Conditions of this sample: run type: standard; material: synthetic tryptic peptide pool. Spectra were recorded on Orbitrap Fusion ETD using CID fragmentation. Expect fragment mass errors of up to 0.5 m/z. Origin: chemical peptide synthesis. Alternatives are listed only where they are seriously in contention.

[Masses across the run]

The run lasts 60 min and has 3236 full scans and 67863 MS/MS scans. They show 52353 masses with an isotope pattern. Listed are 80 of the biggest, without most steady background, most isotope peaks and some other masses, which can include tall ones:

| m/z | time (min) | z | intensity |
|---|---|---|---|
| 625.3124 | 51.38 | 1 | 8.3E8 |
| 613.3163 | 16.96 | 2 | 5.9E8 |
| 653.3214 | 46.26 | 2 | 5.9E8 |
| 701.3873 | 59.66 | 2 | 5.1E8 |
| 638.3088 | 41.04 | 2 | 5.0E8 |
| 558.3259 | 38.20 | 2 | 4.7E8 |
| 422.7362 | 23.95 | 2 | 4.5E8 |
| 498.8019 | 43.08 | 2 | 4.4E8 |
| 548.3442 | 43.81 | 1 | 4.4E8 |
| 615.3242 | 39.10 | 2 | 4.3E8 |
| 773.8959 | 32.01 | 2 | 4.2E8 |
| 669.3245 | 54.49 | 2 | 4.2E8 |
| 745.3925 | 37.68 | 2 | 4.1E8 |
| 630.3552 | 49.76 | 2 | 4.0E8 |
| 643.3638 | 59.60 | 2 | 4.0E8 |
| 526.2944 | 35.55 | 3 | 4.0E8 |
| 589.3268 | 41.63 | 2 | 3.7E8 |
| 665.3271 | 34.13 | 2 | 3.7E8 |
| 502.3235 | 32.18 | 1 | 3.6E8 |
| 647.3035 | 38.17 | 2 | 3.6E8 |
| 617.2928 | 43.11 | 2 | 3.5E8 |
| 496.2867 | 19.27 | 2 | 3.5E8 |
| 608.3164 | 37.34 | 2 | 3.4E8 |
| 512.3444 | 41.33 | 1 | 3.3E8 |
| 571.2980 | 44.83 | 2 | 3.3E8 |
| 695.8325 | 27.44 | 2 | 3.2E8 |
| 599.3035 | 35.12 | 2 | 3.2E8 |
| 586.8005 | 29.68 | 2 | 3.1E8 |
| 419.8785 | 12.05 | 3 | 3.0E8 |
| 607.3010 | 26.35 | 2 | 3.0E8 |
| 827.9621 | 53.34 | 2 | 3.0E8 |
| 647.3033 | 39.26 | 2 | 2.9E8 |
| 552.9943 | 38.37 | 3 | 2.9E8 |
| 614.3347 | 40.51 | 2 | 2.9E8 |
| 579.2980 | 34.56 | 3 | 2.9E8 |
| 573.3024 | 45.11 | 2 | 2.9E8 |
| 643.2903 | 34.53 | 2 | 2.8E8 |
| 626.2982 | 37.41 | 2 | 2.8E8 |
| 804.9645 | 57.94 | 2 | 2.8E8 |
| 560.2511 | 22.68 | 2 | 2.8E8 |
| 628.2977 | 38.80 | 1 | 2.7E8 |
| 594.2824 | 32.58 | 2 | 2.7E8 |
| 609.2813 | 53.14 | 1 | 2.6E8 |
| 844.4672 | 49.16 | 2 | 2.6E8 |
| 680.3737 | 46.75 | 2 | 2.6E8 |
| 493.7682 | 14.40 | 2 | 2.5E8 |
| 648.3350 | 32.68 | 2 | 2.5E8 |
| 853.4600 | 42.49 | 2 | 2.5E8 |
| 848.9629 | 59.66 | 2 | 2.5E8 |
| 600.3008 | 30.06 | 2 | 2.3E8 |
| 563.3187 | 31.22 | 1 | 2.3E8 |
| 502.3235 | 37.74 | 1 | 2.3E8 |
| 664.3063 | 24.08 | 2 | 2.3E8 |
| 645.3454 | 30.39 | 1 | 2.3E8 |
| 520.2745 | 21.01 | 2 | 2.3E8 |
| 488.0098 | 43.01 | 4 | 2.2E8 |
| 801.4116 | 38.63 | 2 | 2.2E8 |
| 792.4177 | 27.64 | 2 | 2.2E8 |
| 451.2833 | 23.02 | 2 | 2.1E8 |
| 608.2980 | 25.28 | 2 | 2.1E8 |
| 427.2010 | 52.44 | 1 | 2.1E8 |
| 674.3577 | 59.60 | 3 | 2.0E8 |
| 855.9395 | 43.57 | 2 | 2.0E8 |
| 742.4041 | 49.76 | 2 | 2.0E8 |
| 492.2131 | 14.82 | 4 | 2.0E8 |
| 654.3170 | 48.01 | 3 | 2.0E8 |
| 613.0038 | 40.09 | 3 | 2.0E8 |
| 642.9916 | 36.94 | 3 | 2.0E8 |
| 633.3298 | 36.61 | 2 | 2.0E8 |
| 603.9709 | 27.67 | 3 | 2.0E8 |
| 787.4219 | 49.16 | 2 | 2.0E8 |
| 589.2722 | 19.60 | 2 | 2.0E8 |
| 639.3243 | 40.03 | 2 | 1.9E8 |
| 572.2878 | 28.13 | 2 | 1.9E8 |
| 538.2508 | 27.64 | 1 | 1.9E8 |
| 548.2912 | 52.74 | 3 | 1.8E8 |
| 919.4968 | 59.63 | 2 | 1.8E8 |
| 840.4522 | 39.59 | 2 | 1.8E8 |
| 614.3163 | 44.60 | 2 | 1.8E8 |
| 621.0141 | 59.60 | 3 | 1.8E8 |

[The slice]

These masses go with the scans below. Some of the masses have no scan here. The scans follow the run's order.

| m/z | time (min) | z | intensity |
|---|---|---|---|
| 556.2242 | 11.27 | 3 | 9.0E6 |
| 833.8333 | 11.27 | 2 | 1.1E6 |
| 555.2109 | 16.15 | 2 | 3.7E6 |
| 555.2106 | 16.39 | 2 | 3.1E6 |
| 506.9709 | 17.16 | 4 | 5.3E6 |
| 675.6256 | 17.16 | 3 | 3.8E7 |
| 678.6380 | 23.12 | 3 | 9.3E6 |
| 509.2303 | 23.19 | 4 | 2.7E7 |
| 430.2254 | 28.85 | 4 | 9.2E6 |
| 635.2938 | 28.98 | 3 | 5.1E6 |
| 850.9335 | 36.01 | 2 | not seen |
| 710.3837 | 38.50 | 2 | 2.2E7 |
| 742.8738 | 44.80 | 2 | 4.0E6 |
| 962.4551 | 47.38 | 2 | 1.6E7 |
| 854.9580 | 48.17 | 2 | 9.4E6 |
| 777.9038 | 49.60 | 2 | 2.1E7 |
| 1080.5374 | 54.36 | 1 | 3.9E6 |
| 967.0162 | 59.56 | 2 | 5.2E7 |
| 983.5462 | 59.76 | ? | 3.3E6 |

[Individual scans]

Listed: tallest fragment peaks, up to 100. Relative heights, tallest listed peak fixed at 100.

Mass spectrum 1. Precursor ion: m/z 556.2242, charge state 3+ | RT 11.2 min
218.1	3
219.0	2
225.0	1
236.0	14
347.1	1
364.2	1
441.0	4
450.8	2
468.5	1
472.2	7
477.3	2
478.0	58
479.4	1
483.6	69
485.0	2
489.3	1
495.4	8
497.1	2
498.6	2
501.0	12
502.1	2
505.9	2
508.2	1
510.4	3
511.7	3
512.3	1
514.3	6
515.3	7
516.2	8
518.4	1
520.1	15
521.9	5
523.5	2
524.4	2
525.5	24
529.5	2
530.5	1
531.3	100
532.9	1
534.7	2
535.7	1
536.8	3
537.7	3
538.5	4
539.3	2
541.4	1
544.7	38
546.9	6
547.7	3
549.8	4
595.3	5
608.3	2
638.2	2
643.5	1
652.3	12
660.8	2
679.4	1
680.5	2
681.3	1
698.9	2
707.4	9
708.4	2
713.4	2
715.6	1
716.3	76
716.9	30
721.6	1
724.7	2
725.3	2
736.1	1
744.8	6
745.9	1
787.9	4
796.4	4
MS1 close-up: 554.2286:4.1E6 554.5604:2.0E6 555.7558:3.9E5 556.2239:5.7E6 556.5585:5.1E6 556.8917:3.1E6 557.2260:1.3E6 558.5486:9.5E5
Candidates:
1) SHTGEKPYEC[Carbamidomethyl]NQC[Carbamidomethyl]G (confidence 0.98)
Annotation:
y2-H2O	218.1
y2	236.0
b8^2	450.8
y4 or b12^3	478.0
b9^2	515.3
b13-H2O^3 or b13-NH3^3	525.5
b13^3	531.3
b10^2	595.3
b11^2	652.3
b12-H2O^2	707.4
b12^2	716.3
b13^2	796.4

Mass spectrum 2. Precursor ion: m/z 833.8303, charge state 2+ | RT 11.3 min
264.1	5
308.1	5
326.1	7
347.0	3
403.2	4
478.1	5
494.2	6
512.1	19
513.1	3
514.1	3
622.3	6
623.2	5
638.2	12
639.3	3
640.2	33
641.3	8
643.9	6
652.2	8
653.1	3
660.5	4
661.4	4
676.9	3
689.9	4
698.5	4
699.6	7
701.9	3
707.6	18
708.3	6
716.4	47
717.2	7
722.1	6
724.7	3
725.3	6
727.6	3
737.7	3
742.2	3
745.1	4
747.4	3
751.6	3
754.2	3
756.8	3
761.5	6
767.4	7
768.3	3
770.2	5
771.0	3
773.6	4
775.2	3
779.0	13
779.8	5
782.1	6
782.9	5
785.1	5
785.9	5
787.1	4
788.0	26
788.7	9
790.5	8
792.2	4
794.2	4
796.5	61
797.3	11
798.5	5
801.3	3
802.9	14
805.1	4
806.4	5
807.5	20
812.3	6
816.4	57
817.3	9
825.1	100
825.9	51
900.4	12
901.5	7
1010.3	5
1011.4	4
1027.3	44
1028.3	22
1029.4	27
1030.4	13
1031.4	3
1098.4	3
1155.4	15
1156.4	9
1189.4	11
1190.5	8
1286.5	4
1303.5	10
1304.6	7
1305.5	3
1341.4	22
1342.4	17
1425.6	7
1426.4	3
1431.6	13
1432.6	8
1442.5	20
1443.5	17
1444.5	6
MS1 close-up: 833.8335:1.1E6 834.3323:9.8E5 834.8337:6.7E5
The same neutral mass as scan 1, in a different charge state and at about the same time. The peaks in common include that scan's b11^2, b12^2 and b13^2.
Candidates:
1) SHTGEKPYEC[Carbamidomethyl]NQC[Carbamidomethyl]G (confidence 0.99)
Annotation:
b3-H2O	308.1
b3	326.1
y4	478.1
b5	512.1
b5 13C	513.1
b6-H2O	622.3
y5	638.2
y5 13C	639.3
b6	640.2
b6 13C	641.3
b11^2	652.2
b12^2	716.4
y13^2	790.5
b13^2	796.5
precursor-H2O^2	825.1
b8	900.4
b8 13C	901.5
y8-NH3	1010.3
y8	1027.3
y8 13C	1028.3
b9	1029.4
b9 13C	1030.4
y9	1155.4
y9 13C	1156.4
b10	1189.4
b10 13C	1190.5
b11-NH3	1286.5
b11	1303.5
b11 13C	1304.6
y11	1341.4
y11 13C	1342.4
b12	1431.6
b12 13C	1432.6
y12	1442.5
y12 13C	1443.5

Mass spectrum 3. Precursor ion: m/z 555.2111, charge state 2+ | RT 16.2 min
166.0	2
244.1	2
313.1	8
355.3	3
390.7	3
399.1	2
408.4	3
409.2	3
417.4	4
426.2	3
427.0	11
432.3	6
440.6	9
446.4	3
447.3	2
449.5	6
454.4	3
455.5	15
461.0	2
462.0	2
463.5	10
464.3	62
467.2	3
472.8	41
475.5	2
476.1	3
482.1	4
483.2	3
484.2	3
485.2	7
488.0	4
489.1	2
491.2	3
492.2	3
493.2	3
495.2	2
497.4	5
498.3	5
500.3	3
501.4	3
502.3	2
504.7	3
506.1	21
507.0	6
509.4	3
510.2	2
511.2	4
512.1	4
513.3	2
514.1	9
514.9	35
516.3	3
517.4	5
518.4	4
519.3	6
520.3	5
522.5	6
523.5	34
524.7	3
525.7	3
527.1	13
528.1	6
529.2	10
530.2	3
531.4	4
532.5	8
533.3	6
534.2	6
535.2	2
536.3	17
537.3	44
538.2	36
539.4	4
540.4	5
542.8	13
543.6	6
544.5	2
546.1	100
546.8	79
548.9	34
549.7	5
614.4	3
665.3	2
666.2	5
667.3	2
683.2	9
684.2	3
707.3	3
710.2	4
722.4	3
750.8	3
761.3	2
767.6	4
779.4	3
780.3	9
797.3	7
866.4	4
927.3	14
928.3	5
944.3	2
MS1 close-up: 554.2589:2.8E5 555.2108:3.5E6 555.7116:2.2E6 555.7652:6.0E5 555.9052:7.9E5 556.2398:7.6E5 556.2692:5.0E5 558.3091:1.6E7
Candidates:
1) QC[Carbamidomethyl]HEQNM[Oxidation]F (confidence 0.99)
Annotation:
y1	166.0
y2	313.1
b3	426.2
y3	427.0
b7^2	472.8
a4	527.1
precursor-H2O^2	546.1
b5	683.2
b6-NH3	780.3
b6	797.3
b7-NH3	927.3
b7-NH3 13C	928.3
b7	944.3

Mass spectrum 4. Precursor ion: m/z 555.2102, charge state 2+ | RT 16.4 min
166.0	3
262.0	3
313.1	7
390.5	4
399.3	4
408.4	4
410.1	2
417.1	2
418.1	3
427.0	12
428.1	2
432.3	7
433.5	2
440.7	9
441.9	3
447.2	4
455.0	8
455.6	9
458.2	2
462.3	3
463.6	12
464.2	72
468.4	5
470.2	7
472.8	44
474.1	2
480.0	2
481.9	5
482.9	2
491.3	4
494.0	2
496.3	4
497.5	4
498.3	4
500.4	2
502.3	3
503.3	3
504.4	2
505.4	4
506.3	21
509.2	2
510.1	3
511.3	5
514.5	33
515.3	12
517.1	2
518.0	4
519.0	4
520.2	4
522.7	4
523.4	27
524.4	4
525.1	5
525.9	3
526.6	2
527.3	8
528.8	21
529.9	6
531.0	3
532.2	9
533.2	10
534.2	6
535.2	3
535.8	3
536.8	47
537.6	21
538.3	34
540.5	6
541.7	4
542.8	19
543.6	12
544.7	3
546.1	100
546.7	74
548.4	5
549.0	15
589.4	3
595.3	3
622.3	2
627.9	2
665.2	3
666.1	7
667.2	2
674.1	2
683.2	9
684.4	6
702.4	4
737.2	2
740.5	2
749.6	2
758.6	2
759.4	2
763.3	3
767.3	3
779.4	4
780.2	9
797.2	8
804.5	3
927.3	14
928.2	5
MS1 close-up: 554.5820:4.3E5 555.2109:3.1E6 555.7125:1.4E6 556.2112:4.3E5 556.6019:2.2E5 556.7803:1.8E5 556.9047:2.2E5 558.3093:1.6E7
Same precursor as scan 3 and at about the same time. The peaks in common include that scan's b5, b6, b7^2, y1, y2 and y3.
Candidates:
1) QC[Carbamidomethyl]HEQNM[Oxidation]F (confidence 0.99)
Annotation:
y1	166.0
y2	313.1
y3	427.0
y3 13C	428.1
b7^2	472.8
precursor-H2O^2	546.1
b5	683.2
b6-NH3	780.2
b6	797.2
b7-NH3	927.3
b7-NH3 13C	928.2

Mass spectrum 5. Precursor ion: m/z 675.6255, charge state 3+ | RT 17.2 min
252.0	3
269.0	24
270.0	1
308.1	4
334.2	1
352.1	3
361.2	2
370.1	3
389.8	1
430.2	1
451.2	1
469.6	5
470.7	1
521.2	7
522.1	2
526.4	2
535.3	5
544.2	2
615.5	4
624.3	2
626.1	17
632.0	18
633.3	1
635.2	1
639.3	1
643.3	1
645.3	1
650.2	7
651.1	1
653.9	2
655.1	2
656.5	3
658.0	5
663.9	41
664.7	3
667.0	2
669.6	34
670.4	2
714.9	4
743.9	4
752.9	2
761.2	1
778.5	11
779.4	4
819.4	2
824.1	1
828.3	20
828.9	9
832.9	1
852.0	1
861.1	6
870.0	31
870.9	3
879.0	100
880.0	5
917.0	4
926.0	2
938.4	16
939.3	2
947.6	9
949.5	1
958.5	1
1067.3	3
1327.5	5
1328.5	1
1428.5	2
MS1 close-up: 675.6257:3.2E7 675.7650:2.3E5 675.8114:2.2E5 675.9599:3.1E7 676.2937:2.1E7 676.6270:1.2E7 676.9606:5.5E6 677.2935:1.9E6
Candidates:
1) MHTVKTPYEC[Carbamidomethyl]QEC[Carbamidomethyl]GER (confidence 0.99)
Annotation:
b2	269.0
b3-H2O	352.1
y3	361.2
b3	370.1
y4	521.2
y4 13C	522.1
b9-H2O^2	535.3
b9^2	544.2
y15-H2O^3	626.1
y15^3	632.0
y5	650.2
y5 13C	651.1
y10^2	663.9
precursor-H2O^3	669.6
y11^2	714.9
b12-H2O^2	743.9
b12^2	752.9
y6 or b7-NH3	778.5
y13-H2O^2	819.4
y13^2	828.3
y14-H2O^2	870.0
y14^2	879.0
b15-H2O^2	917.0
b15^2	926.0
y7	938.4
y7 13C	939.3
y15^2	947.6
b8	958.5
y8	1067.3
y10	1327.5
y10 13C	1328.5
y11	1428.5

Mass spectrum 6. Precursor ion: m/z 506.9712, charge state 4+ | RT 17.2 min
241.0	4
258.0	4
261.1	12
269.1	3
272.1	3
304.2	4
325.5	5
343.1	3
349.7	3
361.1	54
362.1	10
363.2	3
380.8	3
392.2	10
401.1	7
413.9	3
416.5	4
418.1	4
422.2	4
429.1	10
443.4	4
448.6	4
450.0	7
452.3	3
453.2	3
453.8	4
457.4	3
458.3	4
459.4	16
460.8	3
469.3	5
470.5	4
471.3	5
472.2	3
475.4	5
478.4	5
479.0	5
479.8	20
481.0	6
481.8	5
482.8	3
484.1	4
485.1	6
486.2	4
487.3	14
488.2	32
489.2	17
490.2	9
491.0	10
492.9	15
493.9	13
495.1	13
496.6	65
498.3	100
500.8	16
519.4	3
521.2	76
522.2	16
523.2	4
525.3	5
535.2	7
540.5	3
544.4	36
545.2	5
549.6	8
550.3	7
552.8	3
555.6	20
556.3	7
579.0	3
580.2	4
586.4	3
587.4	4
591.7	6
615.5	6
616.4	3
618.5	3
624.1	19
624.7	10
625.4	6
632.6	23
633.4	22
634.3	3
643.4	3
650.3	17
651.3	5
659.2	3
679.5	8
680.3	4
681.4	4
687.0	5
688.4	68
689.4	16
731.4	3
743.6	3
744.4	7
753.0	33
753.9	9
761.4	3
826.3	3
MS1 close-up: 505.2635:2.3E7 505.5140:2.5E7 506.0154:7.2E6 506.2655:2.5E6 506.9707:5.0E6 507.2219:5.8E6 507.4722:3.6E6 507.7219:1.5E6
The same neutral mass as scan 5, in a different charge state and at about the same time. The peaks in common include that scan's b2, b9^2, b12^2, y3, y4 and y5.
Candidates:
1) MHTVKTPYEC[Carbamidomethyl]QEC[Carbamidomethyl]GER (confidence 0.99)
Annotation:
y4^2	261.1
b2	269.1
y2	304.2
y3	361.1
y3 13C	362.1
b11^3	459.4
b8^2	479.8
y4	521.2
y4 13C	522.2
b9^2	544.4
b10^2	624.1
y5	650.3
y5 13C	651.3
b11^2	688.4
b12^2	753.0

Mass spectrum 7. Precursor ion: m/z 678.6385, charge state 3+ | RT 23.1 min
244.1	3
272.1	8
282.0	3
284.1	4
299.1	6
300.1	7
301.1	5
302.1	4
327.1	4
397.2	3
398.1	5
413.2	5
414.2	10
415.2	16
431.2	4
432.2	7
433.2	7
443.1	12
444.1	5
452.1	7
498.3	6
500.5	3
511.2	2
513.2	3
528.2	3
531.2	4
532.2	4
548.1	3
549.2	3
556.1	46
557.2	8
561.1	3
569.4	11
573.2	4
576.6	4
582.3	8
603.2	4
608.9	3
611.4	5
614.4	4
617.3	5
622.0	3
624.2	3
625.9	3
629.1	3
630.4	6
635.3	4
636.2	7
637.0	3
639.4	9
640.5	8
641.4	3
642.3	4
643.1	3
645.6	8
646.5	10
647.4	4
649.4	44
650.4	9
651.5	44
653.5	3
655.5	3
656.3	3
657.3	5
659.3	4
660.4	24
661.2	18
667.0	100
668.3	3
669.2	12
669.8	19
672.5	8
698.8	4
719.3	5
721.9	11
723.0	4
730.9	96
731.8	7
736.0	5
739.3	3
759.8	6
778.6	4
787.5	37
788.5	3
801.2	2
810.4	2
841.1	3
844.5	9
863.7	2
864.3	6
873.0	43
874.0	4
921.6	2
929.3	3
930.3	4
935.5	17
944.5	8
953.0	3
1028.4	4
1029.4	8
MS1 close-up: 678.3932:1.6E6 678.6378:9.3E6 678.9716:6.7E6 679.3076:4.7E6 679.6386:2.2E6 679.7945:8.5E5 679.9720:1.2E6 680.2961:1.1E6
Candidates:
1) EC[Carbamidomethyl]GNLYC[Carbamidomethyl]HNM[Oxidation]QLTLHK (confidence 0.99)
Annotation:
y2	284.1
y3	397.2
b4-H2O	443.1
y4	498.3
b5-H2O	556.1
b5-H2O 13C	557.2
y9^2	569.4
y5	611.4
b10-H2O^2	639.4
y10^2	649.4
y11-H2O^2	721.9
y11^2	730.9
y12^2	787.5
y13^2	844.5
y14^2	873.0
b15-H2O^2	935.5

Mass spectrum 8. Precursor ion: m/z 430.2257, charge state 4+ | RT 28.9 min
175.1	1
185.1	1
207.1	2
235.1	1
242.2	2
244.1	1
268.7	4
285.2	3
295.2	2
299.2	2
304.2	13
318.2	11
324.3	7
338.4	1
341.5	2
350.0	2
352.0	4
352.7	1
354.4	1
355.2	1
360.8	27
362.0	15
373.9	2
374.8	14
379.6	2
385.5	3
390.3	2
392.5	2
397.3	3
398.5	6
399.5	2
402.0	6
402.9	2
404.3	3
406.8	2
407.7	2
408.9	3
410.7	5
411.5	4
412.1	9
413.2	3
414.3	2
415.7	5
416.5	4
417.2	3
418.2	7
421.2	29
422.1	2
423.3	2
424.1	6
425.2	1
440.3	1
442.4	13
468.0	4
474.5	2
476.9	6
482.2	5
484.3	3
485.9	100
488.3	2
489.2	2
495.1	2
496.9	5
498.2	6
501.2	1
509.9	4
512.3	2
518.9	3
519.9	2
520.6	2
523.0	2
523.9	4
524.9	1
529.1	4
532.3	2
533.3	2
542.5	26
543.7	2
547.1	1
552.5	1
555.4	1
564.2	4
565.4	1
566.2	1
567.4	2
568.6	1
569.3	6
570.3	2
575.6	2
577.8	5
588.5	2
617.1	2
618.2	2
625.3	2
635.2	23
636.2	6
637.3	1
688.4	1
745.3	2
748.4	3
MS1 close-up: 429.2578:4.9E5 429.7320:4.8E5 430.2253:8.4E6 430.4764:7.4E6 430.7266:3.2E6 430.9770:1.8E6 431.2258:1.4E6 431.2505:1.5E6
Candidates:
1) C[Carbamidomethyl]GKAFAISSNLSGHLR (confidence 0.99)
Annotation:
a3 or b6^2	318.2
b7^2	374.8
b4	417.2
y8^2	442.4
y4	482.2
y9^2	485.9
y10^2	542.5
b5	564.2
b5 13C	565.4
b6	635.2
b6 13C	636.2
b7	748.4

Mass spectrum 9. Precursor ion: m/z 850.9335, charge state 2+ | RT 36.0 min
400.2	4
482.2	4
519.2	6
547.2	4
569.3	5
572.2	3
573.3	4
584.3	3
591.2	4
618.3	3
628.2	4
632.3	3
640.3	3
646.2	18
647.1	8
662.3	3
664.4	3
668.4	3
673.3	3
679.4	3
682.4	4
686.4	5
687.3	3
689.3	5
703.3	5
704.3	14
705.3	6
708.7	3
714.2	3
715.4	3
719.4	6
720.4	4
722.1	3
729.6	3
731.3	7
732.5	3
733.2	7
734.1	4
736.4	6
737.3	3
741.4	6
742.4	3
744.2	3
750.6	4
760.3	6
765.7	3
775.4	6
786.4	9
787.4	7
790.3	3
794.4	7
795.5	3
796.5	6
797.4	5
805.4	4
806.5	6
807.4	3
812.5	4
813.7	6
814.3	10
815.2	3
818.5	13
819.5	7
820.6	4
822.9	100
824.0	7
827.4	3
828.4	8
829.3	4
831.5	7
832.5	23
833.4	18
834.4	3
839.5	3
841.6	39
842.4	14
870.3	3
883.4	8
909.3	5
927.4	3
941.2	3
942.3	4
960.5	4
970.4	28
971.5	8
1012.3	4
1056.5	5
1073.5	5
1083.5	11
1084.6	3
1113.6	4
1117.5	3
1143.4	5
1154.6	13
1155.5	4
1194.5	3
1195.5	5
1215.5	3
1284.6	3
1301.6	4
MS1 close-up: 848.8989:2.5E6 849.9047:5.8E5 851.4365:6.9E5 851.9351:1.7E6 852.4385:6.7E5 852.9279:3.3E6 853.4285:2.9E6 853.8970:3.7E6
Compared with scan 8, this peptide measures about 17.02 Da lighter. Shared peaks include scan 8's y4. Shifted by that mass: scan 8's b5 to 547.2, b7 to 731.3.
Candidates:
1) C[Pyro-carbamidomethyl]GKAFAISSNLSGHLR (confidence 0.70)
Annotation:
y4	482.2
a5	519.2
b5	547.2
y5	569.3
y6	682.4
a7	703.3
b7-NH3	714.2
b7	731.3
b7 13C	732.5
y7	796.5
b8	818.5
b8 13C	819.5
precursor-H2O^2	841.6
y8	883.4
y9	970.4
y9 13C	971.5
y10	1083.5
y10 13C	1084.6
y11	1154.6
y11 13C	1155.5
y12-NH3	1284.6
y12	1301.6

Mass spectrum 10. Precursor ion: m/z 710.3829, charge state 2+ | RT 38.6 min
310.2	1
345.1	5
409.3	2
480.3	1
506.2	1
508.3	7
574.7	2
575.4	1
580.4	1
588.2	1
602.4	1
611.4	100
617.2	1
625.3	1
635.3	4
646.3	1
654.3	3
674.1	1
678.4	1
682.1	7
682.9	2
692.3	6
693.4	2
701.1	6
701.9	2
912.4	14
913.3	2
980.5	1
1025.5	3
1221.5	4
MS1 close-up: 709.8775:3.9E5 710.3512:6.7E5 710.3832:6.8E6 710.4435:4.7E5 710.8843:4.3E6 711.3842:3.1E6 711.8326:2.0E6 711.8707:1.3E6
Candidates:
1) VVPVLPNIGSGGSSH (confidence 0.90)
Annotation:
b5	508.3
y13^2	611.4
y10	912.4
y10 13C	913.3
y11	1025.5
y13	1221.5

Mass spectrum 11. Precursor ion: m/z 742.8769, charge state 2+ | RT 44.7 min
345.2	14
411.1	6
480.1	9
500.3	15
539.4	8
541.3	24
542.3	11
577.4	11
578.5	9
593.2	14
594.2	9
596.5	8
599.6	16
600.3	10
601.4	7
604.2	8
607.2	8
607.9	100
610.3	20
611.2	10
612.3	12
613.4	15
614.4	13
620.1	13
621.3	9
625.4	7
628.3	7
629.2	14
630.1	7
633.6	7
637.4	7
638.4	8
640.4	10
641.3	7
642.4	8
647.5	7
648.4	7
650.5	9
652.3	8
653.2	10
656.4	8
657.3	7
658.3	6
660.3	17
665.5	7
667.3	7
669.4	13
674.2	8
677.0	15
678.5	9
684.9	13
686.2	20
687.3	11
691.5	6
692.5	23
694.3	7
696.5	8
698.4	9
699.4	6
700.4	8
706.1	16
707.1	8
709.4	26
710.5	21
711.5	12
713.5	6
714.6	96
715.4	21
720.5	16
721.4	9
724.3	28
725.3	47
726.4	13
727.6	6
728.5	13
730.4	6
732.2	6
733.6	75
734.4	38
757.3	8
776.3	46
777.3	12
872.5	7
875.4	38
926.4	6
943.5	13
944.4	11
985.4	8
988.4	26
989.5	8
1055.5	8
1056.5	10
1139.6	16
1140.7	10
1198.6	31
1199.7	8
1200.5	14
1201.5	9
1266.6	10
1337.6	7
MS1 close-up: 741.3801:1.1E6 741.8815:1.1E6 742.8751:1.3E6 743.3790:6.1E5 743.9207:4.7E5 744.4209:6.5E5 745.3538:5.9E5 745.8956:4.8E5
Candidates:
1) DGNPIIVYLHGSAE (confidence 0.90)
Annotation:
b5-NH3	480.1
y5	500.3
b6-NH3	593.2
b6	610.3
b6 13C	611.2
y6	613.4
b7	709.4
precursor-H2O^2	733.6
y7	776.3
y7 13C	777.3
b8	872.5
y8	875.4
b9	985.4
y9	988.4
y9 13C	989.5
y11	1198.6
y11 13C	1199.7
b12	1266.6
b13	1337.6

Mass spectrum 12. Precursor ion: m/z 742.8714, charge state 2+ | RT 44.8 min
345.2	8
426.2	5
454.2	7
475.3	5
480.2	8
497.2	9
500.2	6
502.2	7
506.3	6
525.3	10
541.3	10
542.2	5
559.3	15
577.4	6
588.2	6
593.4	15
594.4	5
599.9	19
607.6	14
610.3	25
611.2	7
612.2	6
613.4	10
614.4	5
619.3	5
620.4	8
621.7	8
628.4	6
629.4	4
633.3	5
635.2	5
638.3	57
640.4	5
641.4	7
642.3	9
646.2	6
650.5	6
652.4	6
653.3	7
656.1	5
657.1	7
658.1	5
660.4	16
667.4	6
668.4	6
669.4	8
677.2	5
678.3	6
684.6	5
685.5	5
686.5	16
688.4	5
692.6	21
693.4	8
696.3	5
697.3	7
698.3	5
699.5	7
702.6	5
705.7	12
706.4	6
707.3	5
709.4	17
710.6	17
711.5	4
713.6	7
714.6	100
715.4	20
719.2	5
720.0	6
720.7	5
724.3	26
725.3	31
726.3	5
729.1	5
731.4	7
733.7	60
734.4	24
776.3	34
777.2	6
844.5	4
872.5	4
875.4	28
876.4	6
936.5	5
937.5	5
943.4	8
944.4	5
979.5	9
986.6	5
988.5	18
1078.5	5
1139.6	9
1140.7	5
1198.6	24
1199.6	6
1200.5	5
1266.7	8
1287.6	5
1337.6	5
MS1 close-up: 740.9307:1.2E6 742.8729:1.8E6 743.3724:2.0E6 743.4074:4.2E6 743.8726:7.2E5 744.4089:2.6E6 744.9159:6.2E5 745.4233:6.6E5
The same precursor as scan 11 and at about the same time. Recurring here: that scan's b12, b13, y5, y6, y7, y8, y9 and y11.
Candidates:
1) DGNPIIVYLHGSAE (confidence 0.99)
Annotation:
y4-H2O	345.2
b5-NH3	480.2
b5	497.2
y5	500.2
b6-NH3	593.4
b6-NH3 13C	594.4
y11^2	599.9
b6	610.3
b6 13C	611.2
y6	613.4
y6 13C	614.4
b7	709.4
precursor-H2O^2	733.7
y7	776.3
y7 13C	777.2
a8	844.5
b8	872.5
y8	875.4
y8 13C	876.4
y9	988.5
y11	1198.6
y11 13C	1199.6
b12	1266.7
b13	1337.6

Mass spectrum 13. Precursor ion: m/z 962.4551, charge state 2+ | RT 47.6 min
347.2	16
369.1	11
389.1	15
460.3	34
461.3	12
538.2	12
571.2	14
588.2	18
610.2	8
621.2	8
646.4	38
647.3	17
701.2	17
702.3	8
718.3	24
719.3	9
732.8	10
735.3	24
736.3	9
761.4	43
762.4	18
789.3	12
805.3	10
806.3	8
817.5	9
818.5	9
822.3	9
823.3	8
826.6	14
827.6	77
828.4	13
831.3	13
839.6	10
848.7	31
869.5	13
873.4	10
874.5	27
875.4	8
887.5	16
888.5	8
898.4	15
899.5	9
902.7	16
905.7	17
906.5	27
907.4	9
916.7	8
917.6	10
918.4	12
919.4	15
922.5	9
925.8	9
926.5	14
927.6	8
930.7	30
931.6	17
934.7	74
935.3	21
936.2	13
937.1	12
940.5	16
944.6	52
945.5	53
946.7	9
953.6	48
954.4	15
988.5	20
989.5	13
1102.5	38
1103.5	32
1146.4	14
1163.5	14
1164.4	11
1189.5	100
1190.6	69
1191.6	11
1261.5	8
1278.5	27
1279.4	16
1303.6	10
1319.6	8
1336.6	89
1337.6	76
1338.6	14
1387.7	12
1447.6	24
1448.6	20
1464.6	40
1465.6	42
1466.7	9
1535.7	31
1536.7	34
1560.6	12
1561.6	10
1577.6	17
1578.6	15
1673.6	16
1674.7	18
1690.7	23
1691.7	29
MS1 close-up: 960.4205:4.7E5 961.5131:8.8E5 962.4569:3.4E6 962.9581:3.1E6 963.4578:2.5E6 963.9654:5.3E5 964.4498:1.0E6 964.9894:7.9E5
Candidates:
1) NNC[Carbamidomethyl]AQFSNNLDWLISK (confidence 0.99)
Annotation:
y3	347.2
b3	389.1
y4	460.3
y4 13C	461.3
b5-NH3	571.2
b5	588.2
y5	646.4
y5 13C	647.3
b6	735.3
b6 13C	736.3
y6	761.4
y6 13C	762.4
b7-NH3	805.3
b7	822.3
y14^2	848.7
y7	874.5
y7 13C	875.4
y15^2	905.7
precursor-H2O^2	953.6
y8	988.5
y8 13C	989.5
y9	1102.5
y9 13C	1103.5
b10-NH3	1146.4
b10	1163.5
b10 13C	1164.4
y10	1189.5
y10 13C	1190.6
b11-NH3	1261.5
b11	1278.5
b11 13C	1279.4
y11-NH3	1319.6
y11	1336.6
y11 13C	1337.6
b12-NH3 or y12-NH3	1447.6
b12 or y12	1464.6
y13	1535.7
y13 13C	1536.7
b13-NH3	1560.6
b13-NH3 13C	1561.6
b13	1577.6
b13 13C	1578.6
b14-NH3	1673.6
b14-NH3 13C	1674.7
b14	1690.7
b14 13C	1691.7

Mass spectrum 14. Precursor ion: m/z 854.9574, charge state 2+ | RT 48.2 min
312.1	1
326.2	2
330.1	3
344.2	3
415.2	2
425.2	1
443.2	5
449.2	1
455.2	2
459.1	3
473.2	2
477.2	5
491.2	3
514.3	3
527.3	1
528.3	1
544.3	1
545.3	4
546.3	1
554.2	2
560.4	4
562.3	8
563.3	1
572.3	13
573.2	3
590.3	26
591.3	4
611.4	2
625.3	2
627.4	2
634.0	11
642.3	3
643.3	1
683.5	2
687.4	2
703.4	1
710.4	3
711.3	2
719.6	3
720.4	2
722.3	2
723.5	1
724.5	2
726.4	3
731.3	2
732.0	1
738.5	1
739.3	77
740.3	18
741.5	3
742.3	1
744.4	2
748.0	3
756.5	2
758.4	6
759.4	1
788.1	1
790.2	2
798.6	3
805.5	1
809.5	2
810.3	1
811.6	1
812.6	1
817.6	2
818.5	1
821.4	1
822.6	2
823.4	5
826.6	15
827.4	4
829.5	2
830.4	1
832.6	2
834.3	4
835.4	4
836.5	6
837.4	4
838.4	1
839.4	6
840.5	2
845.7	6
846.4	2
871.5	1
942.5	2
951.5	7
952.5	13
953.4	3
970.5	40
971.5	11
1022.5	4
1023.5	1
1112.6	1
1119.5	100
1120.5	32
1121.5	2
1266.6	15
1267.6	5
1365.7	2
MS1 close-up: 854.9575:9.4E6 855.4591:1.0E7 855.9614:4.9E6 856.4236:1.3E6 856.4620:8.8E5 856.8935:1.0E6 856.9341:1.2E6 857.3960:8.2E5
Candidates:
1) ITEVFPAVIPQNHPF (confidence 0.99)
Annotation:
b3-H2O	326.2
b3	344.2
b4	443.2
y4	514.3
y10^2	560.4
a5	562.3
b5-H2O	572.3
b5	590.3
b5 13C	591.3
y5-NH3	625.3
y11^2	634.0
y5	642.3
y5 13C	643.3
y6	739.3
y13^2	748.0
b7	758.4
b7 13C	759.4
y14^2	798.6
b8-H2O	839.4
b8-H2O 13C	840.5
y8	951.5
b9-H2O	952.5
b9-H2O 13C	953.4
b9	970.5
b9 13C	971.5
y9	1022.5
y9 13C	1023.5
y10	1119.5
y10 13C	1120.5
y11	1266.6
y11 13C	1267.6
y12	1365.7

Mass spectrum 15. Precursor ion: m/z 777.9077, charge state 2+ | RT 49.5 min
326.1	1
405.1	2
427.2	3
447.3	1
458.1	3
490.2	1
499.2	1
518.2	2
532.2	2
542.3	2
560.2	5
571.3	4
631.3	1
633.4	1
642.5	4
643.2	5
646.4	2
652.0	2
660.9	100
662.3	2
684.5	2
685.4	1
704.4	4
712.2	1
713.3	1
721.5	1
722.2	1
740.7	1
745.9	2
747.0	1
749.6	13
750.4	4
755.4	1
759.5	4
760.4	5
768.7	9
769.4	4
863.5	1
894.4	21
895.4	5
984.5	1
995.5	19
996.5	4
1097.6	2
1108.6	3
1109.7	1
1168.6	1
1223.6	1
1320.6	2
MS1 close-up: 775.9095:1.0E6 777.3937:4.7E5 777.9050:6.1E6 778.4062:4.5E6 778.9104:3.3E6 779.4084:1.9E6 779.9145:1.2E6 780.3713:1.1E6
Candidates:
1) FSPDITPIILAAHC[Carbamidomethyl] (confidence 0.90)
Annotation:
y4	458.1
b5	560.2
y5	571.3
b6-H2O	643.2
y12^2	660.9
y6	684.5
y13^2	704.4
precursor-H2O^2	768.7
y8	894.4
y8 13C	895.4
y9	995.5
y9 13C	996.5
y10	1108.6
y10 13C	1109.7
y12	1320.6

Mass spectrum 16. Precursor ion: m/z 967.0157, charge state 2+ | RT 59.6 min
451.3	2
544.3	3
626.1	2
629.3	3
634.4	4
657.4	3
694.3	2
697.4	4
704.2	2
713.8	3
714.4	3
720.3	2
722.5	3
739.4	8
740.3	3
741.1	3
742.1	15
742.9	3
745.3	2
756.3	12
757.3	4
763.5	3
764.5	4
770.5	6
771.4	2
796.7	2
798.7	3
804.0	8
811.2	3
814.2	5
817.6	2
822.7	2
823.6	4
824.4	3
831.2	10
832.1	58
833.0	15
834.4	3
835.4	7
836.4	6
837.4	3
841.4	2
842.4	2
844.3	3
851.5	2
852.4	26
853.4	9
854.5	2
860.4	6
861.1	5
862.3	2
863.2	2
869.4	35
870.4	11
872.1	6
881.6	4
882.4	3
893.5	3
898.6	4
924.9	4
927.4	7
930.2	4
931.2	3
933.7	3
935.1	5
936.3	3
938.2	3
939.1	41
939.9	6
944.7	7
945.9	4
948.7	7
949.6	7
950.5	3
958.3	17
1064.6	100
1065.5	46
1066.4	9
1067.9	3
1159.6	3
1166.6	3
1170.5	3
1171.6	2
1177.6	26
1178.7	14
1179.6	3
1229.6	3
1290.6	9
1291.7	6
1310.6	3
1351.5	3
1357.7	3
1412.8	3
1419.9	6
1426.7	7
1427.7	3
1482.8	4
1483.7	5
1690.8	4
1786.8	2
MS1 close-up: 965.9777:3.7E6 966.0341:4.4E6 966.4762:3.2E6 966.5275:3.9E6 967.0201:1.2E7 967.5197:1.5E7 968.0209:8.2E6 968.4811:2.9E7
Candidates:
1) VNWNEILPGFEINFIK (confidence 0.99)
Annotation:
y5	634.4
b6-NH3	739.4
b6-NH3 13C	740.3
b6	756.3
b6 13C	757.3
y6	763.5
a7	841.4
b7-NH3	852.4
b7-NH3 13C	853.4
y14^2	860.4
b7	869.4
b7 13C	870.4
y7-NH3	893.5
precursor-H2O^2	958.3
y9	1064.6
y9 13C	1065.5
y10-H2O	1159.6
b10	1170.5
b10 13C	1171.6
y10	1177.6
y10 13C	1178.7
y11	1290.6
y11 13C	1291.7
b12	1412.8
y12	1419.9
b15	1786.8

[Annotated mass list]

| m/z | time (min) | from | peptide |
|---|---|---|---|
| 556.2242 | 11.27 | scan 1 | SHTGEKPYEC[Carbamidomethyl]NQC[Carbamidomethyl]G |
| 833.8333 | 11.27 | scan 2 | SHTGEKPYEC[Carbamidomethyl]NQC[Carbamidomethyl]G |
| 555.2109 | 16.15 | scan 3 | QC[Carbamidomethyl]HEQNM[Oxidation]F |
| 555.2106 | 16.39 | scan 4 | QC[Carbamidomethyl]HEQNM[Oxidation]F |
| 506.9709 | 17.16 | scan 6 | MHTVKTPYEC[Carbamidomethyl]QEC[Carbamidomethyl]GER |
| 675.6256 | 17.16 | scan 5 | MHTVKTPYEC[Carbamidomethyl]QEC[Carbamidomethyl]GER |
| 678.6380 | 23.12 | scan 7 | EC[Carbamidomethyl]GNLYC[Carbamidomethyl]HNM[Oxidation]QLTLHK |
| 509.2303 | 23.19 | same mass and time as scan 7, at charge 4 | EC[Carbamidomethyl]GNLYC[Carbamidomethyl]HNM[Oxidation]QLTLHK |
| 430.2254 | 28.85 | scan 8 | C[Carbamidomethyl]GKAFAISSNLSGHLR |
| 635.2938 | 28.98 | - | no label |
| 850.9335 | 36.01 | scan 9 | C[Pyro-carbamidomethyl]GKAFAISSNLSGHLR (uncertain) |
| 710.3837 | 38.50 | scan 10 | VVPVLPNIGSGGSSH |
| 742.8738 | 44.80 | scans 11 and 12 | DGNPIIVYLHGSAE |
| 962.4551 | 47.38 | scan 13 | NNC[Carbamidomethyl]AQFSNNLDWLISK |
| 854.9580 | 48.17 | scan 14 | ITEVFPAVIPQNHPF |
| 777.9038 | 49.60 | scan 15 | FSPDITPIILAAHC[Carbamidomethyl] |
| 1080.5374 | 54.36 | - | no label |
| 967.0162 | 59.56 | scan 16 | VNWNEILPGFEINFIK |
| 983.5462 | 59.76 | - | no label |